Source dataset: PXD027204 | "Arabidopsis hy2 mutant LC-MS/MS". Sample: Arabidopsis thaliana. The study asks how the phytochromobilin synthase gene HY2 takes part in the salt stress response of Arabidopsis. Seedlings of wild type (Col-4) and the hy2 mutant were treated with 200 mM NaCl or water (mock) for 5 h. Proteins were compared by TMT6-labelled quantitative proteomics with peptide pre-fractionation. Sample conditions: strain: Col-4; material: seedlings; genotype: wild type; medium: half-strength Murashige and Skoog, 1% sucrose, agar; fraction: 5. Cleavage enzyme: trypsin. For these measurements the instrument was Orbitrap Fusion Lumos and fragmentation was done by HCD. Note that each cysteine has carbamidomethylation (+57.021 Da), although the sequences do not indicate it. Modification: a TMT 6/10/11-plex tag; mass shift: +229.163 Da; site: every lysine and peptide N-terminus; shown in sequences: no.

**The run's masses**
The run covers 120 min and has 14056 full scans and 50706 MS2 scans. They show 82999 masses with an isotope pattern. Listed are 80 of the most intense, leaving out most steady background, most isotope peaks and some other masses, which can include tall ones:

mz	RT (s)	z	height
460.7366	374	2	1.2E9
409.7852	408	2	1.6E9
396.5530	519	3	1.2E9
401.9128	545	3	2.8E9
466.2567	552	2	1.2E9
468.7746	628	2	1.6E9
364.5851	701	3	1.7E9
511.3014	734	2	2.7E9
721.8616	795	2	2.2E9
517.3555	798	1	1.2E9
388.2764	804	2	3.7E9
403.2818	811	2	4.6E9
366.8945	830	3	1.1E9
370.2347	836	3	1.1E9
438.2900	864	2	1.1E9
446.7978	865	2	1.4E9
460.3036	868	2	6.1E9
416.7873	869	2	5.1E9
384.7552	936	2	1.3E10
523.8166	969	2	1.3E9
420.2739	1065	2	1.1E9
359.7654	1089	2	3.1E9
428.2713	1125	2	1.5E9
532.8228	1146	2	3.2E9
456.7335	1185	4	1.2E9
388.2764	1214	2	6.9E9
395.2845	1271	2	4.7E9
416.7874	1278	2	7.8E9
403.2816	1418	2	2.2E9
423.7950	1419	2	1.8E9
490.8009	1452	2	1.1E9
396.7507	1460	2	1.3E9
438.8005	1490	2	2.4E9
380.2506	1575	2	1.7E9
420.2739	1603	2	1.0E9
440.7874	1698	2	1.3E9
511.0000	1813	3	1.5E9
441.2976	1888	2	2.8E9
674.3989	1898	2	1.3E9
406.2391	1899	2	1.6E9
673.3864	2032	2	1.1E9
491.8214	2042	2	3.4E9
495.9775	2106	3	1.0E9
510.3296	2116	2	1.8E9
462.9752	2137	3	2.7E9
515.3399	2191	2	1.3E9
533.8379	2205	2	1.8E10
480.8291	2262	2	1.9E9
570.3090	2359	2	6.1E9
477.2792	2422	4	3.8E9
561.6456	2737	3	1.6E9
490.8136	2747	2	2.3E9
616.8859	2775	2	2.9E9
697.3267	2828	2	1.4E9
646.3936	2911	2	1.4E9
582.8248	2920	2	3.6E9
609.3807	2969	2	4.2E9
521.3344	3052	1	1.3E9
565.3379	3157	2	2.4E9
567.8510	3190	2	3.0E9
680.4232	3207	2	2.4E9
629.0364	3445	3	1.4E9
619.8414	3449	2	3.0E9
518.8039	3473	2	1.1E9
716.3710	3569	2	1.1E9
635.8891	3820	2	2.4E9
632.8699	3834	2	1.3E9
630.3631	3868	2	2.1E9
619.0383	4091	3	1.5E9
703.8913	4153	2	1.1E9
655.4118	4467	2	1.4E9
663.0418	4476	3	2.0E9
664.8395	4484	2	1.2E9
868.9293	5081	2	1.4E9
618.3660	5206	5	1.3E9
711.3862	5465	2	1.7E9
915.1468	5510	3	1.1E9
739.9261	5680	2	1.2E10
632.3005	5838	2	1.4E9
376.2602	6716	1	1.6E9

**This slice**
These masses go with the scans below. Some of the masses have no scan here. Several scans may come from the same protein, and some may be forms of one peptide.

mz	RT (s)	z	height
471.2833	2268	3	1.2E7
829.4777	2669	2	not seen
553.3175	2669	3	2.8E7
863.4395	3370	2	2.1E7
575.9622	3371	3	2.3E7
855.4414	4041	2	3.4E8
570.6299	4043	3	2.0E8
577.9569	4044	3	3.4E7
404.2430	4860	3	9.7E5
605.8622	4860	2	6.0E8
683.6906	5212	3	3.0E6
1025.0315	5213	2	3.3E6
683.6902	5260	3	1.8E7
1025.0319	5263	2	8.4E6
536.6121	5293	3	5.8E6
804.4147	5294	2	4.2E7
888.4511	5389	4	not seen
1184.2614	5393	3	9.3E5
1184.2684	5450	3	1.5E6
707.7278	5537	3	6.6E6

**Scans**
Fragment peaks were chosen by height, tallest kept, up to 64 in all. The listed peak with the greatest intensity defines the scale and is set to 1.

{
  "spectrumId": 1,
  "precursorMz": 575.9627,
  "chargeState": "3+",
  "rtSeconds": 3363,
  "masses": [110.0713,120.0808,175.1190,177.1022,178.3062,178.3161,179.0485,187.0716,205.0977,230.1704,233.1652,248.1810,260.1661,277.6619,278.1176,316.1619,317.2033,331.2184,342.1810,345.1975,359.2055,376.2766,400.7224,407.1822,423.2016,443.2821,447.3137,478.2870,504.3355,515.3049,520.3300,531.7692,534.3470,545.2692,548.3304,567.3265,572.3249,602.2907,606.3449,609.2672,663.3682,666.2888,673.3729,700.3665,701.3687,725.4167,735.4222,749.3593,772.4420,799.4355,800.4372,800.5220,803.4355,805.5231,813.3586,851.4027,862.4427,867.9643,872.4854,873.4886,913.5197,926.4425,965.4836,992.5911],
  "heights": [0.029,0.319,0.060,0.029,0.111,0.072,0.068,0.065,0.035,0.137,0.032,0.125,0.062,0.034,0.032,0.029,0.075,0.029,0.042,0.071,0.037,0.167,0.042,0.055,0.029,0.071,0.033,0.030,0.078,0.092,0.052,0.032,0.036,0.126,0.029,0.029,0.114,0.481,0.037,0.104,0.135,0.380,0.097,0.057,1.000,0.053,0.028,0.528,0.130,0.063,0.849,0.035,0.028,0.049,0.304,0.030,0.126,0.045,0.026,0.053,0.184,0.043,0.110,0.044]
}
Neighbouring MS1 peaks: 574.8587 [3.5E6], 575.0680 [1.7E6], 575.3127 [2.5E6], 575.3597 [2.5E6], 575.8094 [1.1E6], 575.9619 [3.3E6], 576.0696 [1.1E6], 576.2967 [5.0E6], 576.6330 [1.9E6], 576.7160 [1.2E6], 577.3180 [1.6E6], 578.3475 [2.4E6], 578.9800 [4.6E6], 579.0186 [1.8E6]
ID: SPTGEVIFGGETM[Oxidation]R
Probability correct: 99%
Protein: Photosystem II CP43 reaction center protein (psbC, P56778)
Annotation: Imm-F 120.0808, y1 175.1190, int FG-28 177.1022, int GE 187.0716, int FG 205.0977, whole tag 230.1704, b1 317.2033, y3-64 359.2055, y7(2+) 407.1822, y3 423.2016, b3 515.3049, y5-64 545.2692, b4 572.3249, y6-64 602.2907, y5 609.2672, y6 666.2888, a5 673.3729, b5 701.3687, y7-64 749.3593, a6 772.4420, b6 800.4372, y7 813.3586, y8-64 862.4427, b7 913.5197, y8 926.4425

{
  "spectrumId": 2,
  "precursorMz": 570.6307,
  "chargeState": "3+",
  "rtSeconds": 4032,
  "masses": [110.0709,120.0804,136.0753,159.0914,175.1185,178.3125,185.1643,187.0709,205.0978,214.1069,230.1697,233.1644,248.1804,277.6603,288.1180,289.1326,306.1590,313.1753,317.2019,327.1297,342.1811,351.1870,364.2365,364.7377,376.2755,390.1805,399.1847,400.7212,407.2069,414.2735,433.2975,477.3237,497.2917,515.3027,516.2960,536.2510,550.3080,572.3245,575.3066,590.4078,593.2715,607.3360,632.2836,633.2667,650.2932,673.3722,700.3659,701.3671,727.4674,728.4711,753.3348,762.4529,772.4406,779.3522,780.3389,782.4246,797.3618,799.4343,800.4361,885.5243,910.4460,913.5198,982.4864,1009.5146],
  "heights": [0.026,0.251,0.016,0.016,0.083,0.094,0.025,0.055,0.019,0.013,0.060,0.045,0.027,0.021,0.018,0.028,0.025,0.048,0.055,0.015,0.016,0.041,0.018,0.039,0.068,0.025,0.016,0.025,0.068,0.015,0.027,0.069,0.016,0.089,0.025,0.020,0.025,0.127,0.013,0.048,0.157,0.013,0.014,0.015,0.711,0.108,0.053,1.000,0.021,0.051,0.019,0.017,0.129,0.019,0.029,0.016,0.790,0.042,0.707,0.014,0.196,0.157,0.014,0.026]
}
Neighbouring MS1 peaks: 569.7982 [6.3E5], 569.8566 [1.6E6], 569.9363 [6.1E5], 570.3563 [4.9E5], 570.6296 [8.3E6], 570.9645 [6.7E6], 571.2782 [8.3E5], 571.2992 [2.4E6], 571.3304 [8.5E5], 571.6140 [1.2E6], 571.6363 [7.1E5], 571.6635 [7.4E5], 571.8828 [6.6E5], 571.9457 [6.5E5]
Against scan 1, this peptide measures about 16.00 Da lighter. Shared peaks include scan 1's b1, b3, b4, b5, b6, b7 and y1. Moved by the same mass, divided by the ion's charge: that scan's y3 to 407.2069, y5 to 593.2715, y6 to 650.2932, y7 to 797.3618, y7(2+) to 399.1847.
ID: SPTGEVIFGGETMR
Probability correct: 99%
Protein: Photosystem II CP43 reaction center protein (psbC, P56778)
Annotation: Imm-F 120.0804, y1 175.1185, int GE 187.0709, int FG 205.0978, whole tag 230.1697, int TGE 288.1180, y2-17 289.1326, y2 306.1590, b1 317.2019, y3-17 390.1805, y7(2+) 399.1847, y3 407.2069, b3-18 497.2917, b3 515.3027, y4 536.2510, b4 572.3245, y5 593.2715, y6-18 632.2836, y6-17 633.2667, y6 650.2932, a5 673.3722, b5 701.3671, a6 772.4406, y7-18 779.3522, y7-17 780.3389, b6-18 782.4246, y7 797.3618, b6 800.4361, a7 885.5243, y8 910.4460, b7 913.5198, y9 1009.5146

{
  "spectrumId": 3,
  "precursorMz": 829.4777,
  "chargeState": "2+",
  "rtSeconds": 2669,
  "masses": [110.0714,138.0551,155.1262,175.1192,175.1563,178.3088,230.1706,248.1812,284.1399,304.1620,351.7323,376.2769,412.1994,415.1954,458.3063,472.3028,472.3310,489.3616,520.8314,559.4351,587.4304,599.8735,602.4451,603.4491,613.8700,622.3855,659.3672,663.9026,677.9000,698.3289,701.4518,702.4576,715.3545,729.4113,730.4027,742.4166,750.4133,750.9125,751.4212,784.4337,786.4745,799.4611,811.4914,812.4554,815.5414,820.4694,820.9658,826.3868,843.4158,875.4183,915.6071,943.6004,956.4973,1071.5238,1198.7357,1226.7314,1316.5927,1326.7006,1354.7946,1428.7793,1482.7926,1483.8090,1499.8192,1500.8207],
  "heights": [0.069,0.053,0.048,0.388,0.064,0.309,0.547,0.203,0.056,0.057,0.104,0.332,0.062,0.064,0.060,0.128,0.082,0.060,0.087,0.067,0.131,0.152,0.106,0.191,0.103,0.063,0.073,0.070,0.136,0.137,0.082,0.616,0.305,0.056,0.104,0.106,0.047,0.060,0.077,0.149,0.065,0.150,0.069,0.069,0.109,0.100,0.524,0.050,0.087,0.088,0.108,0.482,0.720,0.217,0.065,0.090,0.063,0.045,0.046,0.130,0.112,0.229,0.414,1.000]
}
ID: KDIQPWQER
Probability correct: 99%
Protein: Photosystem II CP43 reaction center protein (psbC, P56778)
Annotation: y1 175.1192, whole tag 230.1706, int PW 284.1399, y2 304.1620, int QPW 412.1994, y3-17 415.1954, b4(2+) 472.3028, b5(2+) 520.8314, a1 559.4351, b1 587.4304, b6(2+) 613.8700, b7(2+) 677.9000, y5-17 698.3289, b2 702.4576, y5 715.3545, b8(2+) 742.4166, b3 815.5414, p-18(2+) 820.4694, p-17(2+) 820.9658, y6-17 826.3868, y6 843.4158, a4 915.6071, b4 943.6004, y7 956.4973, y8 1071.5238, a6 1198.7357, b6 1226.7314, b7 1354.7946

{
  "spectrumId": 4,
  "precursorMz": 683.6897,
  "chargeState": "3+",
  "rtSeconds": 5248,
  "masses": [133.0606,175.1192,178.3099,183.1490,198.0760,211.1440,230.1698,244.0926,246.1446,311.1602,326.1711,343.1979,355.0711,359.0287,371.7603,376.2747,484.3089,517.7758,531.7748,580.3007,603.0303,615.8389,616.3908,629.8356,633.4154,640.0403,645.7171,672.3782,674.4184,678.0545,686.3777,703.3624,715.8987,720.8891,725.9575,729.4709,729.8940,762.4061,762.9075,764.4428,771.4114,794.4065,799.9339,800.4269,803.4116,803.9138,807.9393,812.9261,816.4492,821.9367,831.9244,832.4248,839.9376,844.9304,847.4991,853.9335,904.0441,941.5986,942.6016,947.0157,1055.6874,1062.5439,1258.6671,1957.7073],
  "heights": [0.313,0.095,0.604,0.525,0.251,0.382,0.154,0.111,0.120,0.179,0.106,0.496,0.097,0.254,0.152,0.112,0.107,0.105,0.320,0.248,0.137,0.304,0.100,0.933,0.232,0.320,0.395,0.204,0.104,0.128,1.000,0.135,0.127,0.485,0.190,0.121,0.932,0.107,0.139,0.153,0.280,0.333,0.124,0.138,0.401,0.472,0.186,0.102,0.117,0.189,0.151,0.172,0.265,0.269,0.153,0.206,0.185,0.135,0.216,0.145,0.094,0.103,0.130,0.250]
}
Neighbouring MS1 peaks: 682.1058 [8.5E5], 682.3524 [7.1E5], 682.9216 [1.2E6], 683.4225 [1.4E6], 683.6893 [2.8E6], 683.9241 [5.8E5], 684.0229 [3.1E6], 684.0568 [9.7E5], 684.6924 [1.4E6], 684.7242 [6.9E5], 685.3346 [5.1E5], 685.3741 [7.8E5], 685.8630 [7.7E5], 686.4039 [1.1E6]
ID: GIDRDFEPVLSM[Oxidation]TPLN
Probability correct: 99%
Protein: Photosystem II CP43 reaction center protein (psbC, P56778)
Annotation: y1 133.0606, int PL-28 183.1490, int PL 211.1440, whole tag 230.1698, y2 246.1446, y3-17 326.1711, y3 343.1979, b7(2+) 531.7748, b8(2+) 580.3007, b9(2+) 629.8356, b10(2+) 686.3777, b11-18(2+) 720.8891, b11(2+) 729.8940, b12-18(2+) 794.4065, b12(2+) 803.4116, b12(2+) 13C 803.9138, b13-18(2+) 844.9304, b13(2+) 853.9335, b7 1062.5439, b9 1258.6671

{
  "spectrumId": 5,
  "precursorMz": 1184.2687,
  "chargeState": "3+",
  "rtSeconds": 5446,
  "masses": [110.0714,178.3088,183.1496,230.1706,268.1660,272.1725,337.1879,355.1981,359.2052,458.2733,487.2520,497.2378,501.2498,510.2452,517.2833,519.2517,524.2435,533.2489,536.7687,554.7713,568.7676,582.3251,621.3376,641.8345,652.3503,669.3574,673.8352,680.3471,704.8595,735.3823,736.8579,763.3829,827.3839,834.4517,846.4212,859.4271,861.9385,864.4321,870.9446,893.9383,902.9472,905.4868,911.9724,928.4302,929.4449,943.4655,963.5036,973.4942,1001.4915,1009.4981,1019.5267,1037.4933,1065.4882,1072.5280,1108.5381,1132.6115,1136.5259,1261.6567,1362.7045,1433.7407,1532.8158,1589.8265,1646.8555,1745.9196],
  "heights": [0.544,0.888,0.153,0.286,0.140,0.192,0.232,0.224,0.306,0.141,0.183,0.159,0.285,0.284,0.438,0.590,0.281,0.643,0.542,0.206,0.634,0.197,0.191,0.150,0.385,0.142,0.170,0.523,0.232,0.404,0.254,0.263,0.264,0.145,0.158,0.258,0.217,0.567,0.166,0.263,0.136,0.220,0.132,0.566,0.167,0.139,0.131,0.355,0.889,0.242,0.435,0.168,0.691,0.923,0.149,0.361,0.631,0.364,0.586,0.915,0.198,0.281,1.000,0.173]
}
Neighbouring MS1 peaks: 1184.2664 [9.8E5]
ID: SAEYM[Oxidation]THAPLGSLNSVGGVATEINAVNYVSPR at M+1
Probability correct: 99%
Protein: Photosystem II CP43 reaction center protein (psbC, P56778)
Annotation: Imm-H 110.0714, whole tag 230.1706, int PLG 268.1660, y2 272.1725, int PLGS 355.1981, y3 359.2052, y4 458.2733, b3 517.2833, b7-18(2+) 524.2435, b7(2+) 533.2489, b8(2+) 568.7676, int PLGSLN 582.3251, y5 621.3376, a4 652.3503, b10(2+) 673.8352, b4 680.3471, y6 735.3823, b12-18(2+) 736.8579, b5-64 763.3829, b5 827.3839, y7 834.4517, b14(2+) 859.4271, b6-64 864.4321, b15-18(2+) 893.9383, b15(2+) 902.9472, y8 905.4868, b6 928.4302, b16-18(2+) 943.4655, b7-64 1001.4915, b18(2+) 1009.4981, y9 1019.5267, a7 1037.4933, b7 1065.4882, b8-64 1072.5280, a8 1108.5381, y10 1132.6115, b8 1136.5259, y11 1261.6567, y12 1362.7045, y13 1433.7407, y14 1532.8158, y15 1589.8265, y16 1646.8555, y17 1745.9196

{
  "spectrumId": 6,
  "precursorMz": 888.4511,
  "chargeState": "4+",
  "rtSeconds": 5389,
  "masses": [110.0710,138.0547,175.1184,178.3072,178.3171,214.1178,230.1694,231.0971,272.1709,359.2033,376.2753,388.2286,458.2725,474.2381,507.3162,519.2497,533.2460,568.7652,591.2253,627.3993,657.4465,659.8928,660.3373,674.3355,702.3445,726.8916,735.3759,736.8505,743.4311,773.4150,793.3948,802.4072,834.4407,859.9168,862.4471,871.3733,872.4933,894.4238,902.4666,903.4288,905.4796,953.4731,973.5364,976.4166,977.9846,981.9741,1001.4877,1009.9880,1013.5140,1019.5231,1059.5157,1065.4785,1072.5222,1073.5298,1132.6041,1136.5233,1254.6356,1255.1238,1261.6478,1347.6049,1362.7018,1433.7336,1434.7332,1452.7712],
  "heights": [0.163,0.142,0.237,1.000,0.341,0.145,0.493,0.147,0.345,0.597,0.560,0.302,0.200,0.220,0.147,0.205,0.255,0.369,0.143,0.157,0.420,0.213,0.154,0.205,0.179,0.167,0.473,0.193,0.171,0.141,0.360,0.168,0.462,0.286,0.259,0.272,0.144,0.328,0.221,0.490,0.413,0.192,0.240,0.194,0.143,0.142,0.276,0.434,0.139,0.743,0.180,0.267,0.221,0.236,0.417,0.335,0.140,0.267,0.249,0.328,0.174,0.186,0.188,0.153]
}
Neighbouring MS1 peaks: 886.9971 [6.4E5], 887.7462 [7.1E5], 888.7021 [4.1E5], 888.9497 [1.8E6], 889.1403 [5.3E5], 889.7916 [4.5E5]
ID: SAEYM[Oxidation]THAPLGSLN[Deamidated]SVGGVATEINAVNYVSPR
Probability correct: 70%
Other candidates: SAEYMTH[Oxidation]APLGSLN[Deamidated]SVGGVATEINAVNYVSPR (prob. 25%)
The doubt is over which residue is modified.
Protein: Photosystem II CP43 reaction center protein (psbC, P56778)
Annotation (first sequence): Imm-H 110.0710, y1 175.1184, int VN 214.1178, whole tag 230.1694, int TE 231.0971, y2 272.1709, y3 359.2033, y4 458.2725, b7(2+) 533.2460, b8(2+) 568.7652, b11(2+) 702.3445, y6 735.3759, b12-18(2+) 736.8505, b13-18(2+) 793.3948, b13(2+) 802.4072, y7 834.4407, b14(2+) 859.9168, b15-18(2+) 894.4238, b15(2+) 903.4288, y8 905.4796, b7-64 1001.4877, b18(2+) 1009.9880, y9 1019.5231, b19(2+) 1059.5157, b7 1065.4785, b8-64 1072.5222, b8-64 13C 1073.5298, y10 1132.6041, b8 1136.5233, y11 1261.6478, y12 1362.7018, y13 1433.7336, y13 13C 1434.7332

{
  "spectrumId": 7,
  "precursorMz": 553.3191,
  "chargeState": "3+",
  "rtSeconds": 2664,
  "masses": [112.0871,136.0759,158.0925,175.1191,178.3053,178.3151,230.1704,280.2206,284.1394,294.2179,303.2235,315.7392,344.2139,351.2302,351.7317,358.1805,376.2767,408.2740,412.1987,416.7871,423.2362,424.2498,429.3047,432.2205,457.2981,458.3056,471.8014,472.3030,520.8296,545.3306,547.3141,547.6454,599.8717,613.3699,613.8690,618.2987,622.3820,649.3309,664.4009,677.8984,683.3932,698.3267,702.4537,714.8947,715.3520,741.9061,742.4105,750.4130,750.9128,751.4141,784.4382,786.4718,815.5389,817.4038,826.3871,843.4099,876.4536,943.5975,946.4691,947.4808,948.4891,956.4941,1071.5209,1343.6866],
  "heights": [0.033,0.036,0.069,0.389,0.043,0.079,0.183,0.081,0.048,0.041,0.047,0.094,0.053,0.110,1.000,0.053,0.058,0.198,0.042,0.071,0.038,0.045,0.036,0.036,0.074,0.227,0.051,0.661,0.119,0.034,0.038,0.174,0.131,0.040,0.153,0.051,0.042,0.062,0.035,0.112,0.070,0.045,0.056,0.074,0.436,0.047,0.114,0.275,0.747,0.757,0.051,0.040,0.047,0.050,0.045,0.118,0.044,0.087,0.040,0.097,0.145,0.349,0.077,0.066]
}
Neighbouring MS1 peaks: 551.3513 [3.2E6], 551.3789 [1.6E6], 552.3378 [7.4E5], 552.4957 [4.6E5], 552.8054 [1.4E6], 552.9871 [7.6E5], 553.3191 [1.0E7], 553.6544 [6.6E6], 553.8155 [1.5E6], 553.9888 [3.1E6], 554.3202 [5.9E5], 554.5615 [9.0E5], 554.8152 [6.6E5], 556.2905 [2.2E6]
The same neutral mass as scan 3, in a different charge state and at about the same time. The peaks in common include that scan's b5(2+), b6(2+), b7(2+), y1, y5, y6, y7 and y8.
ID: KDIQPWQER
Probability correct: 99%
Protein: Photosystem II CP43 reaction center protein (psbC, P56778)
Annotation: Imm-R-17 112.0871, y1-17 158.0925, y1 175.1191, whole tag 230.1704, int PW 284.1394, b1(2+) 294.2179, b2(2+) 351.7317, y5(2+) 358.1805, b3(2+) 408.2740, int QPW 412.1987, y3 432.2205, b4(2+) 472.3030, b5(2+) 520.8296, p-18(3+) 547.3141, p-17(3+) 547.6454, b6(2+) 613.8690, y4 618.2987, b7(2+) 677.8984, y5-17 698.3267, b2 702.4537, y5 715.3520, b3 815.5389, y6-17 826.3871, y6 843.4099, b4 943.5975, y7 956.4941, y8 1071.5209

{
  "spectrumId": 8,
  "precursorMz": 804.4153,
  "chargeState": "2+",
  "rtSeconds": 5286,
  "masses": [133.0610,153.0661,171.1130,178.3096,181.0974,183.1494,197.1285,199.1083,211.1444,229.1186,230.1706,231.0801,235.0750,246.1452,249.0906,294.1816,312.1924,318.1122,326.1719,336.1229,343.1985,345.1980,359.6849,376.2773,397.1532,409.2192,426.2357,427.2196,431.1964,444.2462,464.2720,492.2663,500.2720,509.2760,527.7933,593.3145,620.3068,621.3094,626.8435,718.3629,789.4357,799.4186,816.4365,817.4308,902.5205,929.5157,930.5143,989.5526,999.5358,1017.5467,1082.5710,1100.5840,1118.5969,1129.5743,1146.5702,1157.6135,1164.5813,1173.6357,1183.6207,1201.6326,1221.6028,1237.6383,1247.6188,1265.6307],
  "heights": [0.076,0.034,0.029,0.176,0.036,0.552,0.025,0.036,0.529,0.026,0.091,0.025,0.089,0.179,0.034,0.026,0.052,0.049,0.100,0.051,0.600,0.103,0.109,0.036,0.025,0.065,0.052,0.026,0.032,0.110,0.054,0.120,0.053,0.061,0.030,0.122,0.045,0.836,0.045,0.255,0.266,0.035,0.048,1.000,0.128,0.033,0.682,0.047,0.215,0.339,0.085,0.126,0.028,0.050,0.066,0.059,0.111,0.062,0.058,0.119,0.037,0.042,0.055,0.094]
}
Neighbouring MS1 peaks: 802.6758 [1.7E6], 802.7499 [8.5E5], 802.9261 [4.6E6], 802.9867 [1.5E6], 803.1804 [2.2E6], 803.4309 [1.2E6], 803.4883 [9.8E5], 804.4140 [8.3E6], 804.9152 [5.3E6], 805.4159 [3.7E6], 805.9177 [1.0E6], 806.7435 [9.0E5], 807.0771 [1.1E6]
Compared with scan 4, the neutral mass is about 441.23 Da lighter. Recurring here: scan 4's y1, y2 and y3. Shifted by that mass: scan 4's b7 to 621.3094 (b3 here), b9 to 817.4308 (b5 here).
ID: DFEPVLSM[Oxidation]TPLN
Probability correct: 99%
Protein: Photosystem II CP43 reaction center protein (psbC, P56778)
Annotation: y1 133.0610, int TP-28 171.1130, int TP-18 181.0974, int PL-28 183.1494, int PV 197.1285, int TP 199.1083, int PL 211.1444, y2-17 229.1186, whole tag 230.1706, int M[Oxidation]T-18 231.0801, int SM[Oxidation] 235.0750, y2 246.1452, int M[Oxidation]T 249.0906, int TPL-18 294.1816, int TPL 312.1924, int SM[Oxidation]T-18 318.1122, y3-17 326.1719, int SM[Oxidation]T 336.1229, y3 343.1985, b1 345.1980, y4-18 426.2357, y4-17 427.2196, y4 444.2462, a2 464.2720, b2 492.2663, a3 593.3145, b3 621.3094, b4 718.3629, a5 789.4357, b5-18 799.4186, b5 817.4308, a6 902.5205, b6 930.5143, a7 989.5526, b7-18 999.5358, b7 1017.5467, b8-64 1100.5840, b8-18 1146.5702, b8 1164.5813, b9-64 1201.6326, a9 1237.6383, b9-18 1247.6188, b9 1265.6307

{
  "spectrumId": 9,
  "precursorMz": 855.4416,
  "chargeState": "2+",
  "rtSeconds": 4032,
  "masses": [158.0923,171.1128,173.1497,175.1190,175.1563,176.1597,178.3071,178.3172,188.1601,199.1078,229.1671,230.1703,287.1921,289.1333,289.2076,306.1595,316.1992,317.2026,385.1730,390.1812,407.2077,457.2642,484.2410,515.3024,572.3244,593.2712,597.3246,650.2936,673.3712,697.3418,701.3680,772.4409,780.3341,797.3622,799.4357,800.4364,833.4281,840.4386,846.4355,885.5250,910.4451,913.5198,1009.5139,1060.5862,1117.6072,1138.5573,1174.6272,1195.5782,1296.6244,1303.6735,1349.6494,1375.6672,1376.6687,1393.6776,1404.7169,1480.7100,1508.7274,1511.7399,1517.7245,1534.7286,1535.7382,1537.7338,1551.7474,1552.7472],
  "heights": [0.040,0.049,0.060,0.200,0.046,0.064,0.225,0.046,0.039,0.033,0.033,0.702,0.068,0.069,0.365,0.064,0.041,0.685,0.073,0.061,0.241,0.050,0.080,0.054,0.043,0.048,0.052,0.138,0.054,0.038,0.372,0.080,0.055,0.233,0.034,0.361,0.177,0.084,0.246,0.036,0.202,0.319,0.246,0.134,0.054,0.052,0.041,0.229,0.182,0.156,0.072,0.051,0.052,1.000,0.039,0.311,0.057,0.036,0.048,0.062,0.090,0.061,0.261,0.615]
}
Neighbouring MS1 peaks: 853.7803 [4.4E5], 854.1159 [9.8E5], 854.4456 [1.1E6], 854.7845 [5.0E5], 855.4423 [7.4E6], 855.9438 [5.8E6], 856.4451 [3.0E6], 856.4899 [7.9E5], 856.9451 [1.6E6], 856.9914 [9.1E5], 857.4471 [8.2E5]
Same neutral mass as scan 2, in a different charge state and at about the same time. The peaks in common include that scan's y1, y2, y3, y5, y6, y7, y8 and y9.
ID: SPTGEVIFGGETMR
Probability correct: 99%
Protein: Photosystem II CP43 reaction center protein (psbC, P56778)
Annotation: y1-17 158.0923, int PT-28 171.1128, y1 175.1190, int PT 199.1078, whole tag 230.1703, y2-17 289.1333, a1 289.2076, y2 306.1595, b1 317.2026, int PTGE 385.1730, y3-17 390.1812, y3 407.2077, int PTGEV 484.2410, b3 515.3024, b4 572.3244, y5 593.2712, int PTGEVI 597.3246, y6 650.2936, a5 673.3712, y13(2+) 697.3418, b5 701.3680, a6 772.4409, y7-17 780.3341, y7 797.3622, b6 800.4364, p-18(2+) 846.4355, a7 885.5250, y8 910.4451, b7 913.5198, y9 1009.5139, b8 1060.5862, b9 1117.6072, y10 1138.5573, b10 1174.6272, y11 1195.5782, y12 1296.6244, b11 1303.6735, y13-18 1375.6672, y13-18 13C 1376.6687, y13 1393.6776, b12 1404.7169

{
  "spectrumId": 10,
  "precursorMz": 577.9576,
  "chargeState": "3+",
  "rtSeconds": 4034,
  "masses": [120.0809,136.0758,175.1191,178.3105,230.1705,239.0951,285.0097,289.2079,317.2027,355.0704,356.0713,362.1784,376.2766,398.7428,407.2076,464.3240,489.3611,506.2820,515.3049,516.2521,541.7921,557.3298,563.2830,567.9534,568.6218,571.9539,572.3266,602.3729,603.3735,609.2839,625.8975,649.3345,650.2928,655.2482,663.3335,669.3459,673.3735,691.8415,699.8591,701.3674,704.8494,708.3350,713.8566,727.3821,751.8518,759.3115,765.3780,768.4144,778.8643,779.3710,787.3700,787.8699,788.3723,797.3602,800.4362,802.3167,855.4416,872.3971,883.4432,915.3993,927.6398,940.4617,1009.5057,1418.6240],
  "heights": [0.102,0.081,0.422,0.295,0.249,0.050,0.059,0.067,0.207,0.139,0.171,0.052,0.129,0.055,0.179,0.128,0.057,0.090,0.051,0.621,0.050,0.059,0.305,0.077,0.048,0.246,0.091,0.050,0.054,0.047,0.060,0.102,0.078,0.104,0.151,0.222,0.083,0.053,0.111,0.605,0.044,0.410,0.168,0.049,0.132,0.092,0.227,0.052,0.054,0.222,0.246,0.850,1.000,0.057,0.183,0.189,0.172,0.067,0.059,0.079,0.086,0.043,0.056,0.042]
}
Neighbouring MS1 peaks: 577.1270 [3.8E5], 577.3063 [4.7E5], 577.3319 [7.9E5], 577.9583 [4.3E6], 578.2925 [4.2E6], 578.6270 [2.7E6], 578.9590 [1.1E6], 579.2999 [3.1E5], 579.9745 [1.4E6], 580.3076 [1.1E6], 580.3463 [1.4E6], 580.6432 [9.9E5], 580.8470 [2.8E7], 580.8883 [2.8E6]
ID: unassigned

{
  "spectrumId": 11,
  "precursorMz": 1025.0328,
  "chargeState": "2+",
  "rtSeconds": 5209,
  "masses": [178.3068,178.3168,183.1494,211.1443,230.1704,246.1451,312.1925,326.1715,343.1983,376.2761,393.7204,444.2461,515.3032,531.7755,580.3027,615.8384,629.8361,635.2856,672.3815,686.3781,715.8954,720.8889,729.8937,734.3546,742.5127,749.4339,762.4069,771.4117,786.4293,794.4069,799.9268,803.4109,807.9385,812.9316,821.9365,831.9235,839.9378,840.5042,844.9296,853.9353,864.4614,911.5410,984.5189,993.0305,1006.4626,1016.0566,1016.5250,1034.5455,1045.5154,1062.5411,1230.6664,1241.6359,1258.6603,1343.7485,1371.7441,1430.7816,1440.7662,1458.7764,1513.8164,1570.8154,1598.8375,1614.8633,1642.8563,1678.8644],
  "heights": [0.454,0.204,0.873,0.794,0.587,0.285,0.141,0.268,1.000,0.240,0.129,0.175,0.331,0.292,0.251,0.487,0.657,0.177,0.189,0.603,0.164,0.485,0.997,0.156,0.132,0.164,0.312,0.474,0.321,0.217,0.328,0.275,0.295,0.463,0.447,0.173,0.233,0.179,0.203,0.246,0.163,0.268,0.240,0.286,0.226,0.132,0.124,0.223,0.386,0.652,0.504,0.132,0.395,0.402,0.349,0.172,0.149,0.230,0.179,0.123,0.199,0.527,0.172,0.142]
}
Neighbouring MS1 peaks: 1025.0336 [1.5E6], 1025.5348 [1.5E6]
Same neutral mass as scan 4, in a different charge state. Recurring here: that scan's b9, b9(2+), b10(2+), b11(2+), b12(2+), b13(2+), y2 and y3.
ID: GIDRDFEPVLSM[Oxidation]TPLN
Probability correct: 99%
Protein: Photosystem II CP43 reaction center protein (psbC, P56778)
Annotation: int PL-28 183.1494, int PL 211.1443, whole tag 230.1704, y2 246.1451, int TPL 312.1925, y3-17 326.1715, y3 343.1983, y4 444.2461, b3 515.3032, b8(2+) 580.3027, b9(2+) 629.8361, b10(2+) 686.3781, b11-18(2+) 720.8889, b11(2+) 729.8937, b5 786.4293, b12-18(2+) 794.4069, b12(2+) 803.4109, b13-18(2+) 844.9296, b13(2+) 853.9353, p-64(2+) 993.0305, p-17(2+) 1016.5250, a7 1034.5455, b7-17 1045.5154, b7 1062.5411, a9 1230.6664, b9-17 1241.6359, b9 1258.6603, a10 1343.7485, b10 1371.7441, a11 1430.7816, b11-18 1440.7662, b11 1458.7764, b13-64 1642.8563

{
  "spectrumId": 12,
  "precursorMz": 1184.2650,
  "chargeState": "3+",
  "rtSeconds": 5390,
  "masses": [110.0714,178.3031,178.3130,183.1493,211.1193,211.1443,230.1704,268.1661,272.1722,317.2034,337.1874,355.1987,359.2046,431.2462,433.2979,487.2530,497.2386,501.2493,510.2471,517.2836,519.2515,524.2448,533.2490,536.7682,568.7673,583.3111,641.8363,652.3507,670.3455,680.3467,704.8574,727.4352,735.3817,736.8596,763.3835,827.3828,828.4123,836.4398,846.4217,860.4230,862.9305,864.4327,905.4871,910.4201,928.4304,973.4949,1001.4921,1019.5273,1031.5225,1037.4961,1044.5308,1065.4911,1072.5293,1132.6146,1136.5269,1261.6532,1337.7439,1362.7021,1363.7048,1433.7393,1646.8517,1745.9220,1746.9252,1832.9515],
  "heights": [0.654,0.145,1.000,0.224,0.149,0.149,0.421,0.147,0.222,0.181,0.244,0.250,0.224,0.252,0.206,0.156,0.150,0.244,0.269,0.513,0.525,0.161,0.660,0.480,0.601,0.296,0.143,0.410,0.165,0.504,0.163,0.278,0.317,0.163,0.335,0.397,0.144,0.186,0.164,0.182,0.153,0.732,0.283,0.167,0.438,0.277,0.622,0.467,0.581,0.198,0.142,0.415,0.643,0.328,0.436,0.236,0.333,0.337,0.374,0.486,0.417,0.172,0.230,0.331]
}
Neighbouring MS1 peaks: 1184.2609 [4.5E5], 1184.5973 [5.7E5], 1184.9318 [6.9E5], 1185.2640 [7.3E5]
ID: SAEYM[Oxidation]THAPLGSLN[Deamidated]SVGGVATEINAVNYVSPR
Probability correct: 70%
Other candidates: SAEYM[Oxidation]THAPLGSLNSVGGVATEINAVNYVSPR at M+1 (prob. 20%)
The extra dalton could be deamidation or an isotope peak.
Protein: Photosystem II CP43 reaction center protein (psbC, P56778)
Annotation (first sequence): Imm-H 110.0714, int PL-28 183.1493, int PL 211.1443, whole tag 230.1704, int PLG 268.1661, y2 272.1722, b1 317.2034, int PLGS 355.1987, y3 359.2046, b3 517.2836, b7-18(2+) 524.2448, b7(2+) 533.2490, b8(2+) 568.7673, int PLGSLN[Deamidated] 583.3111, a4 652.3507, b4 680.3467, y6 735.3817, b12-18(2+) 736.8596, b5-64 763.3835, b5 827.3828, b6-64 864.4327, y8 905.4871, b6-18 910.4201, b6 928.4304, b7-64 1001.4921, y9 1019.5273, a7 1037.4961, b7 1065.4911, b8-64 1072.5293, y10 1132.6146, b8 1136.5269, y11 1261.6532, y12 1362.7021, y12 13C 1363.7048, y13 1433.7393, y16 1646.8517, y17 1745.9220, y17 13C 1746.9252, y18 1832.9515

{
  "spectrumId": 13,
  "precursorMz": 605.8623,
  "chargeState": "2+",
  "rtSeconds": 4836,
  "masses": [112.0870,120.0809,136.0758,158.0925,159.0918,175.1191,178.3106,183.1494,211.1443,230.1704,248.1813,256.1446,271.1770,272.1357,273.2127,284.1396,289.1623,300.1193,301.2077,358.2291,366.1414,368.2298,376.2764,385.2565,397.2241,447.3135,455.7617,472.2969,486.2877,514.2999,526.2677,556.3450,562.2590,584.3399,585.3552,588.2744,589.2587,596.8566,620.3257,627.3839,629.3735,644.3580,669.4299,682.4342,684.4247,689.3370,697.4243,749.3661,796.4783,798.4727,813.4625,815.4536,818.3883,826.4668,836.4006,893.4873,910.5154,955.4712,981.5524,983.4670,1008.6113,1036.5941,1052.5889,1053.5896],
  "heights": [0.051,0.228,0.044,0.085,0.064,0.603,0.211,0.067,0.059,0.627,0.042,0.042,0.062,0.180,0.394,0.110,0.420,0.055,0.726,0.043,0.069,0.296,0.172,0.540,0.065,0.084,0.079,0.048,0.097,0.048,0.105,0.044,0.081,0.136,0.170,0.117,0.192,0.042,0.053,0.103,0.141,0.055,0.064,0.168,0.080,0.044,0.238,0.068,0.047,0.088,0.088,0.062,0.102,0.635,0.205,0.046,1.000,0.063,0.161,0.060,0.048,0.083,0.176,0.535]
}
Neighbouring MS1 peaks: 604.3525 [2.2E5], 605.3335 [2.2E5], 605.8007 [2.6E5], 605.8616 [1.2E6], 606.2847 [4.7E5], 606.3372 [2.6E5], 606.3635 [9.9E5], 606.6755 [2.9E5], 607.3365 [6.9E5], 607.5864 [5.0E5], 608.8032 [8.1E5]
ID: APWLEPLR
Probability correct: 99%
Protein: Photosystem II CP43 reaction center protein (psbC, P56778)
Annotation: Imm-R-17 112.0870, y1-17 158.0925, Imm-W 159.0918, y1 175.1191, int PL-28 183.1494, int PL 211.1443, whole tag 230.1704, int PW-28 256.1446, y2-17 271.1770, a1 273.2127, int PW 284.1396, b1 301.2077, y3-17 368.2298, y3 385.2565, int PWL 397.2241, y7(2+) 455.7617, y4 514.2999, int PWLE 526.2677, a3 556.3450, b3 584.3399, p-18(2+) 596.8566, y5 627.3839, a4 669.4299, b4 697.4243, a5 798.4727, y6 813.4625, b5 826.4668, y7-17 893.4873, y7 910.5154
Apparently also in the isolation window: ANAVVTNTWGAVNLR [z=3] - b3 486.2877, b4 585.3552, y6 629.3735, b5 684.4247, y7 815.4536

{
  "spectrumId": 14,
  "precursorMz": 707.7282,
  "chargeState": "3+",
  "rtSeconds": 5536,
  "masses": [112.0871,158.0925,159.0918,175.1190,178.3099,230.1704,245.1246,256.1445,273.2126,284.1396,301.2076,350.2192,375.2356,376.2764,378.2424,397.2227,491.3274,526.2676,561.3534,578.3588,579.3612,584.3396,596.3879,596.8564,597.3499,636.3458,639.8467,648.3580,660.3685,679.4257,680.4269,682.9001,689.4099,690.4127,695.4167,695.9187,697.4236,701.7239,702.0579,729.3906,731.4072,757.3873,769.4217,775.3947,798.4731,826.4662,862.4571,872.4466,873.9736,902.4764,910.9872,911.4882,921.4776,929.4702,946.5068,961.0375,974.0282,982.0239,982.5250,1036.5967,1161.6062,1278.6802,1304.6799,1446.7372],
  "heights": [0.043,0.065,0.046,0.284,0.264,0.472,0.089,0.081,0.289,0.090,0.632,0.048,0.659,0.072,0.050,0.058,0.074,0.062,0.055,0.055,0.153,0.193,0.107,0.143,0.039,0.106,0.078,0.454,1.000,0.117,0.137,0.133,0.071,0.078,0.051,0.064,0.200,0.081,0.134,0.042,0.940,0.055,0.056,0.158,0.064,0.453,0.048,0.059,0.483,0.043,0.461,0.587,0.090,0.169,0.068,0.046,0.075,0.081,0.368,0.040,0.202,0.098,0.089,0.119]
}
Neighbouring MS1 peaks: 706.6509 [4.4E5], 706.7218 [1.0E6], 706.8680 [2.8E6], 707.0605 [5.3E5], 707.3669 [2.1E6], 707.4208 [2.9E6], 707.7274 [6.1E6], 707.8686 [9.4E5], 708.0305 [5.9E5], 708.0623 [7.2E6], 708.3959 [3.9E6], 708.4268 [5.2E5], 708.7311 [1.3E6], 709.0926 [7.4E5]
Compared with scan 13, the neutral mass is about 910.45 Da heavier. The peaks in common include that scan's b1, b3, b4, b5 and y1. Shifted by that mass, divided by the ion's charge: scan 13's y7(2+) to 910.9872 (y16(2+) here).
ID: APWLEPLRGPN[Deamidated]GLDLSR
Probability correct: 99%
Protein: Photosystem II CP43 reaction center protein (psbC, P56778)
Annotation: Imm-R-17 112.0871, y1-17 158.0925, Imm-W 159.0918, y1 175.1190, whole tag 230.1704, y2-17 245.1246, int PW-28 256.1445, a1 273.2126, int PW 284.1396, b1 301.2076, y3 375.2356, int PWL 397.2227, int PWLE 526.2676, b3 584.3396, b8(2+) 596.8564, int PLRGPN[Deamidated] 636.3458, y12-17(2+) 639.8467, y12(2+) 648.3580, y6 660.3685, b4 697.4236, p-18(3+) 701.7239, p-17(3+) 702.0579, b11(2+) 731.4072, y7-18 757.3873, y14(2+) 769.4217, y7 775.3947, a5 798.4731, b5 826.4662, y15(2+) 862.4571, y8 872.4466, b14(2+) 873.9736, y16-17(2+) 902.4764, y16(2+) 910.9872, y16(2+) 13C 911.4882, y9 929.4702, b16(2+) 974.0282, b7 1036.5967, y12-17 1278.6802

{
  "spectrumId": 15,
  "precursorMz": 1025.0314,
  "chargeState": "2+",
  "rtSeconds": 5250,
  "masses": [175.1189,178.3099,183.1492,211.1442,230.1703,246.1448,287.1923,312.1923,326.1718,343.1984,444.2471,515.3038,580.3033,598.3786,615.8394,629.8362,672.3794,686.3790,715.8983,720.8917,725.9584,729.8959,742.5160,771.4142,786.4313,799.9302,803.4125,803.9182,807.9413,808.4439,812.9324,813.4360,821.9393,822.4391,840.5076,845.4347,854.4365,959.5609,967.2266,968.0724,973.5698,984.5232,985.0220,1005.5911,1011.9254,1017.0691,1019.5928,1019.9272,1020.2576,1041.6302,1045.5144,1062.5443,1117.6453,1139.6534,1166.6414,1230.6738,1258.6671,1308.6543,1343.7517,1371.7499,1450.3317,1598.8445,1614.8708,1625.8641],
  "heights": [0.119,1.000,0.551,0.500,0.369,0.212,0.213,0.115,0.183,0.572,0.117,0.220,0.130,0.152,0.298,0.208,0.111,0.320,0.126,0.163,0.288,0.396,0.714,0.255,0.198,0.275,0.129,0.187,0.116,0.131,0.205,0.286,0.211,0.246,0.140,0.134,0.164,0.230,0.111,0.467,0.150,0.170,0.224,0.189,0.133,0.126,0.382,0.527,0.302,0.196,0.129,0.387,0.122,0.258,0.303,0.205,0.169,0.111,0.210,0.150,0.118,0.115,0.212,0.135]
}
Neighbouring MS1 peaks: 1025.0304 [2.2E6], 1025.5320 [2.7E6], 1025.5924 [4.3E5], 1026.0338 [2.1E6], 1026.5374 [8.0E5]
Same neutral mass as scan 4, in a different charge state and at about the same time. The peaks in common include scan 4's b8(2+), b9, b9(2+), b10(2+), b11(2+), b12(2+), y2 and y3.
ID: GIDRDFEPVLSM[Oxidation]TPLN
Probability correct: 99%
Protein: Photosystem II CP43 reaction center protein (psbC, P56778)
Annotation: whole tag 230.1703, y2 246.1448, b1 287.1923, int TPL 312.1923, y3-17 326.1718, y3 343.1984, y4 444.2471, b3 515.3038, b8(2+) 580.3033, b9(2+) 629.8362, b10(2+) 686.3790, b11-18(2+) 720.8917, b11(2+) 729.8959, b5 786.4313, b12(2+) 803.4125, b12(2+) 13C 803.9182, b7-17 1045.5144, b7 1062.5443, a9 1230.6738, b9 1258.6671, a10 1343.7517, b10 1371.7499

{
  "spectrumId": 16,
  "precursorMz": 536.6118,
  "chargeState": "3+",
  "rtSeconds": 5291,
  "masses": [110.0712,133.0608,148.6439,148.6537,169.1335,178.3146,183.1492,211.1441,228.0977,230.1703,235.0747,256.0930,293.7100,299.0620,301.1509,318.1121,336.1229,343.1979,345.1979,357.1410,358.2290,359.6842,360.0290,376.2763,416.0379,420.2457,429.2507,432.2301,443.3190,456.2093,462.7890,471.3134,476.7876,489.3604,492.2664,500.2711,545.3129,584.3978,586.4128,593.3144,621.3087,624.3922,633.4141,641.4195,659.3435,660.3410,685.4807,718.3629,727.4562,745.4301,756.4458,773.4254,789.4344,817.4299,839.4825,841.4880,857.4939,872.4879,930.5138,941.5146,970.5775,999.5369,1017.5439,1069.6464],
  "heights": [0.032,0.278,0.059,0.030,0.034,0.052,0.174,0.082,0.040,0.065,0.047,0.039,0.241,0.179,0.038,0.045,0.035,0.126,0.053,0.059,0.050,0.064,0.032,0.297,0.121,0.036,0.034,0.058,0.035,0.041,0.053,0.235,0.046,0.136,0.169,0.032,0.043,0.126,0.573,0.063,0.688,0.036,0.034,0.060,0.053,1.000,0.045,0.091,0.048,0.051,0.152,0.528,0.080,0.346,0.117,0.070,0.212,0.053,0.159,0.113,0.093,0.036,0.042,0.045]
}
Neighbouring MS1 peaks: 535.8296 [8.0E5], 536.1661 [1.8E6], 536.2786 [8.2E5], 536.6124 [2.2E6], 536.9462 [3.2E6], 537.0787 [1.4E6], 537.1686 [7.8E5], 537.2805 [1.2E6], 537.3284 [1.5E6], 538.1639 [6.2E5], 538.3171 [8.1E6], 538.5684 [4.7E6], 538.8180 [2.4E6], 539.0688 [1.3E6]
Same neutral mass as scan 8, at another charge and at about the same time. The peaks in common include that scan's b2, b3, b4, b5, b6, b7, y1 and y3.
ID: DFEPVLSM[Oxidation]TPLN
Probability correct: 99%
Protein: Photosystem II CP43 reaction center protein (psbC, P56778)
Annotation: y1 133.0608, whole tag 230.1703, int SM[Oxidation]T-18 318.1121, int SM[Oxidation]T 336.1229, y3 343.1979, b1 345.1979, b2 492.2664, a3 593.3144, b3 621.3087, b4 718.3629, a5 789.4344, b5 817.4299, b6 930.5138, b7-18 999.5369, b7 1017.5439

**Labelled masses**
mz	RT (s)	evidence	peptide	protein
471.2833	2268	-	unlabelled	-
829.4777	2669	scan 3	KDIQPWQER	psbC
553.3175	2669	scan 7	KDIQPWQER	psbC
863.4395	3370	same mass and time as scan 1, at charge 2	SPTGEVIFGGETM[Oxidation]R	psbC
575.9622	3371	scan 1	SPTGEVIFGGETM[Oxidation]R	psbC
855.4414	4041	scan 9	SPTGEVIFGGETMR	psbC
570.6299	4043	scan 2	SPTGEVIFGGETMR	psbC
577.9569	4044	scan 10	unlabelled	-
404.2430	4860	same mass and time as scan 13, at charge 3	APWLEPLR	psbC
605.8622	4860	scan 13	APWLEPLR	psbC
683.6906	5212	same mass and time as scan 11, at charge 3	GIDRDFEPVLSM[Oxidation]TPLN	psbC
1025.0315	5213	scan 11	GIDRDFEPVLSM[Oxidation]TPLN	psbC
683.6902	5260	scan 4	GIDRDFEPVLSM[Oxidation]TPLN	psbC
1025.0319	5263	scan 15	GIDRDFEPVLSM[Oxidation]TPLN	psbC
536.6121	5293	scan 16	DFEPVLSM[Oxidation]TPLN	psbC
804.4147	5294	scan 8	DFEPVLSM[Oxidation]TPLN	psbC
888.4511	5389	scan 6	SAEYM[Oxidation]THAPLGSLN[Deamidated]SVGGVATEINAVNYVSPR (site uncertain)	psbC
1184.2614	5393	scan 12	SAEYM[Oxidation]THAPLGSLN[Deamidated]SVGGVATEINAVNYVSPR (uncertain)	psbC
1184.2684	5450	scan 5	SAEYM[Oxidation]THAPLGSLNSVGGVATEINAVNYVSPR at M+1	psbC
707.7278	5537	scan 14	APWLEPLRGPN[Deamidated]GLDLSR	psbC

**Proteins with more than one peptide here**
- Scans 1, 2, 3, 4, 5, 6, 7, 8, 9, 11, 12, 13, 14, 15 and 16: 7 peptides of Photosystem II CP43 reaction center protein (psbC, P56778). These scans cover residues 344-357, 363-379, 382-390, 392-423 and 458-473 of its 473 residues.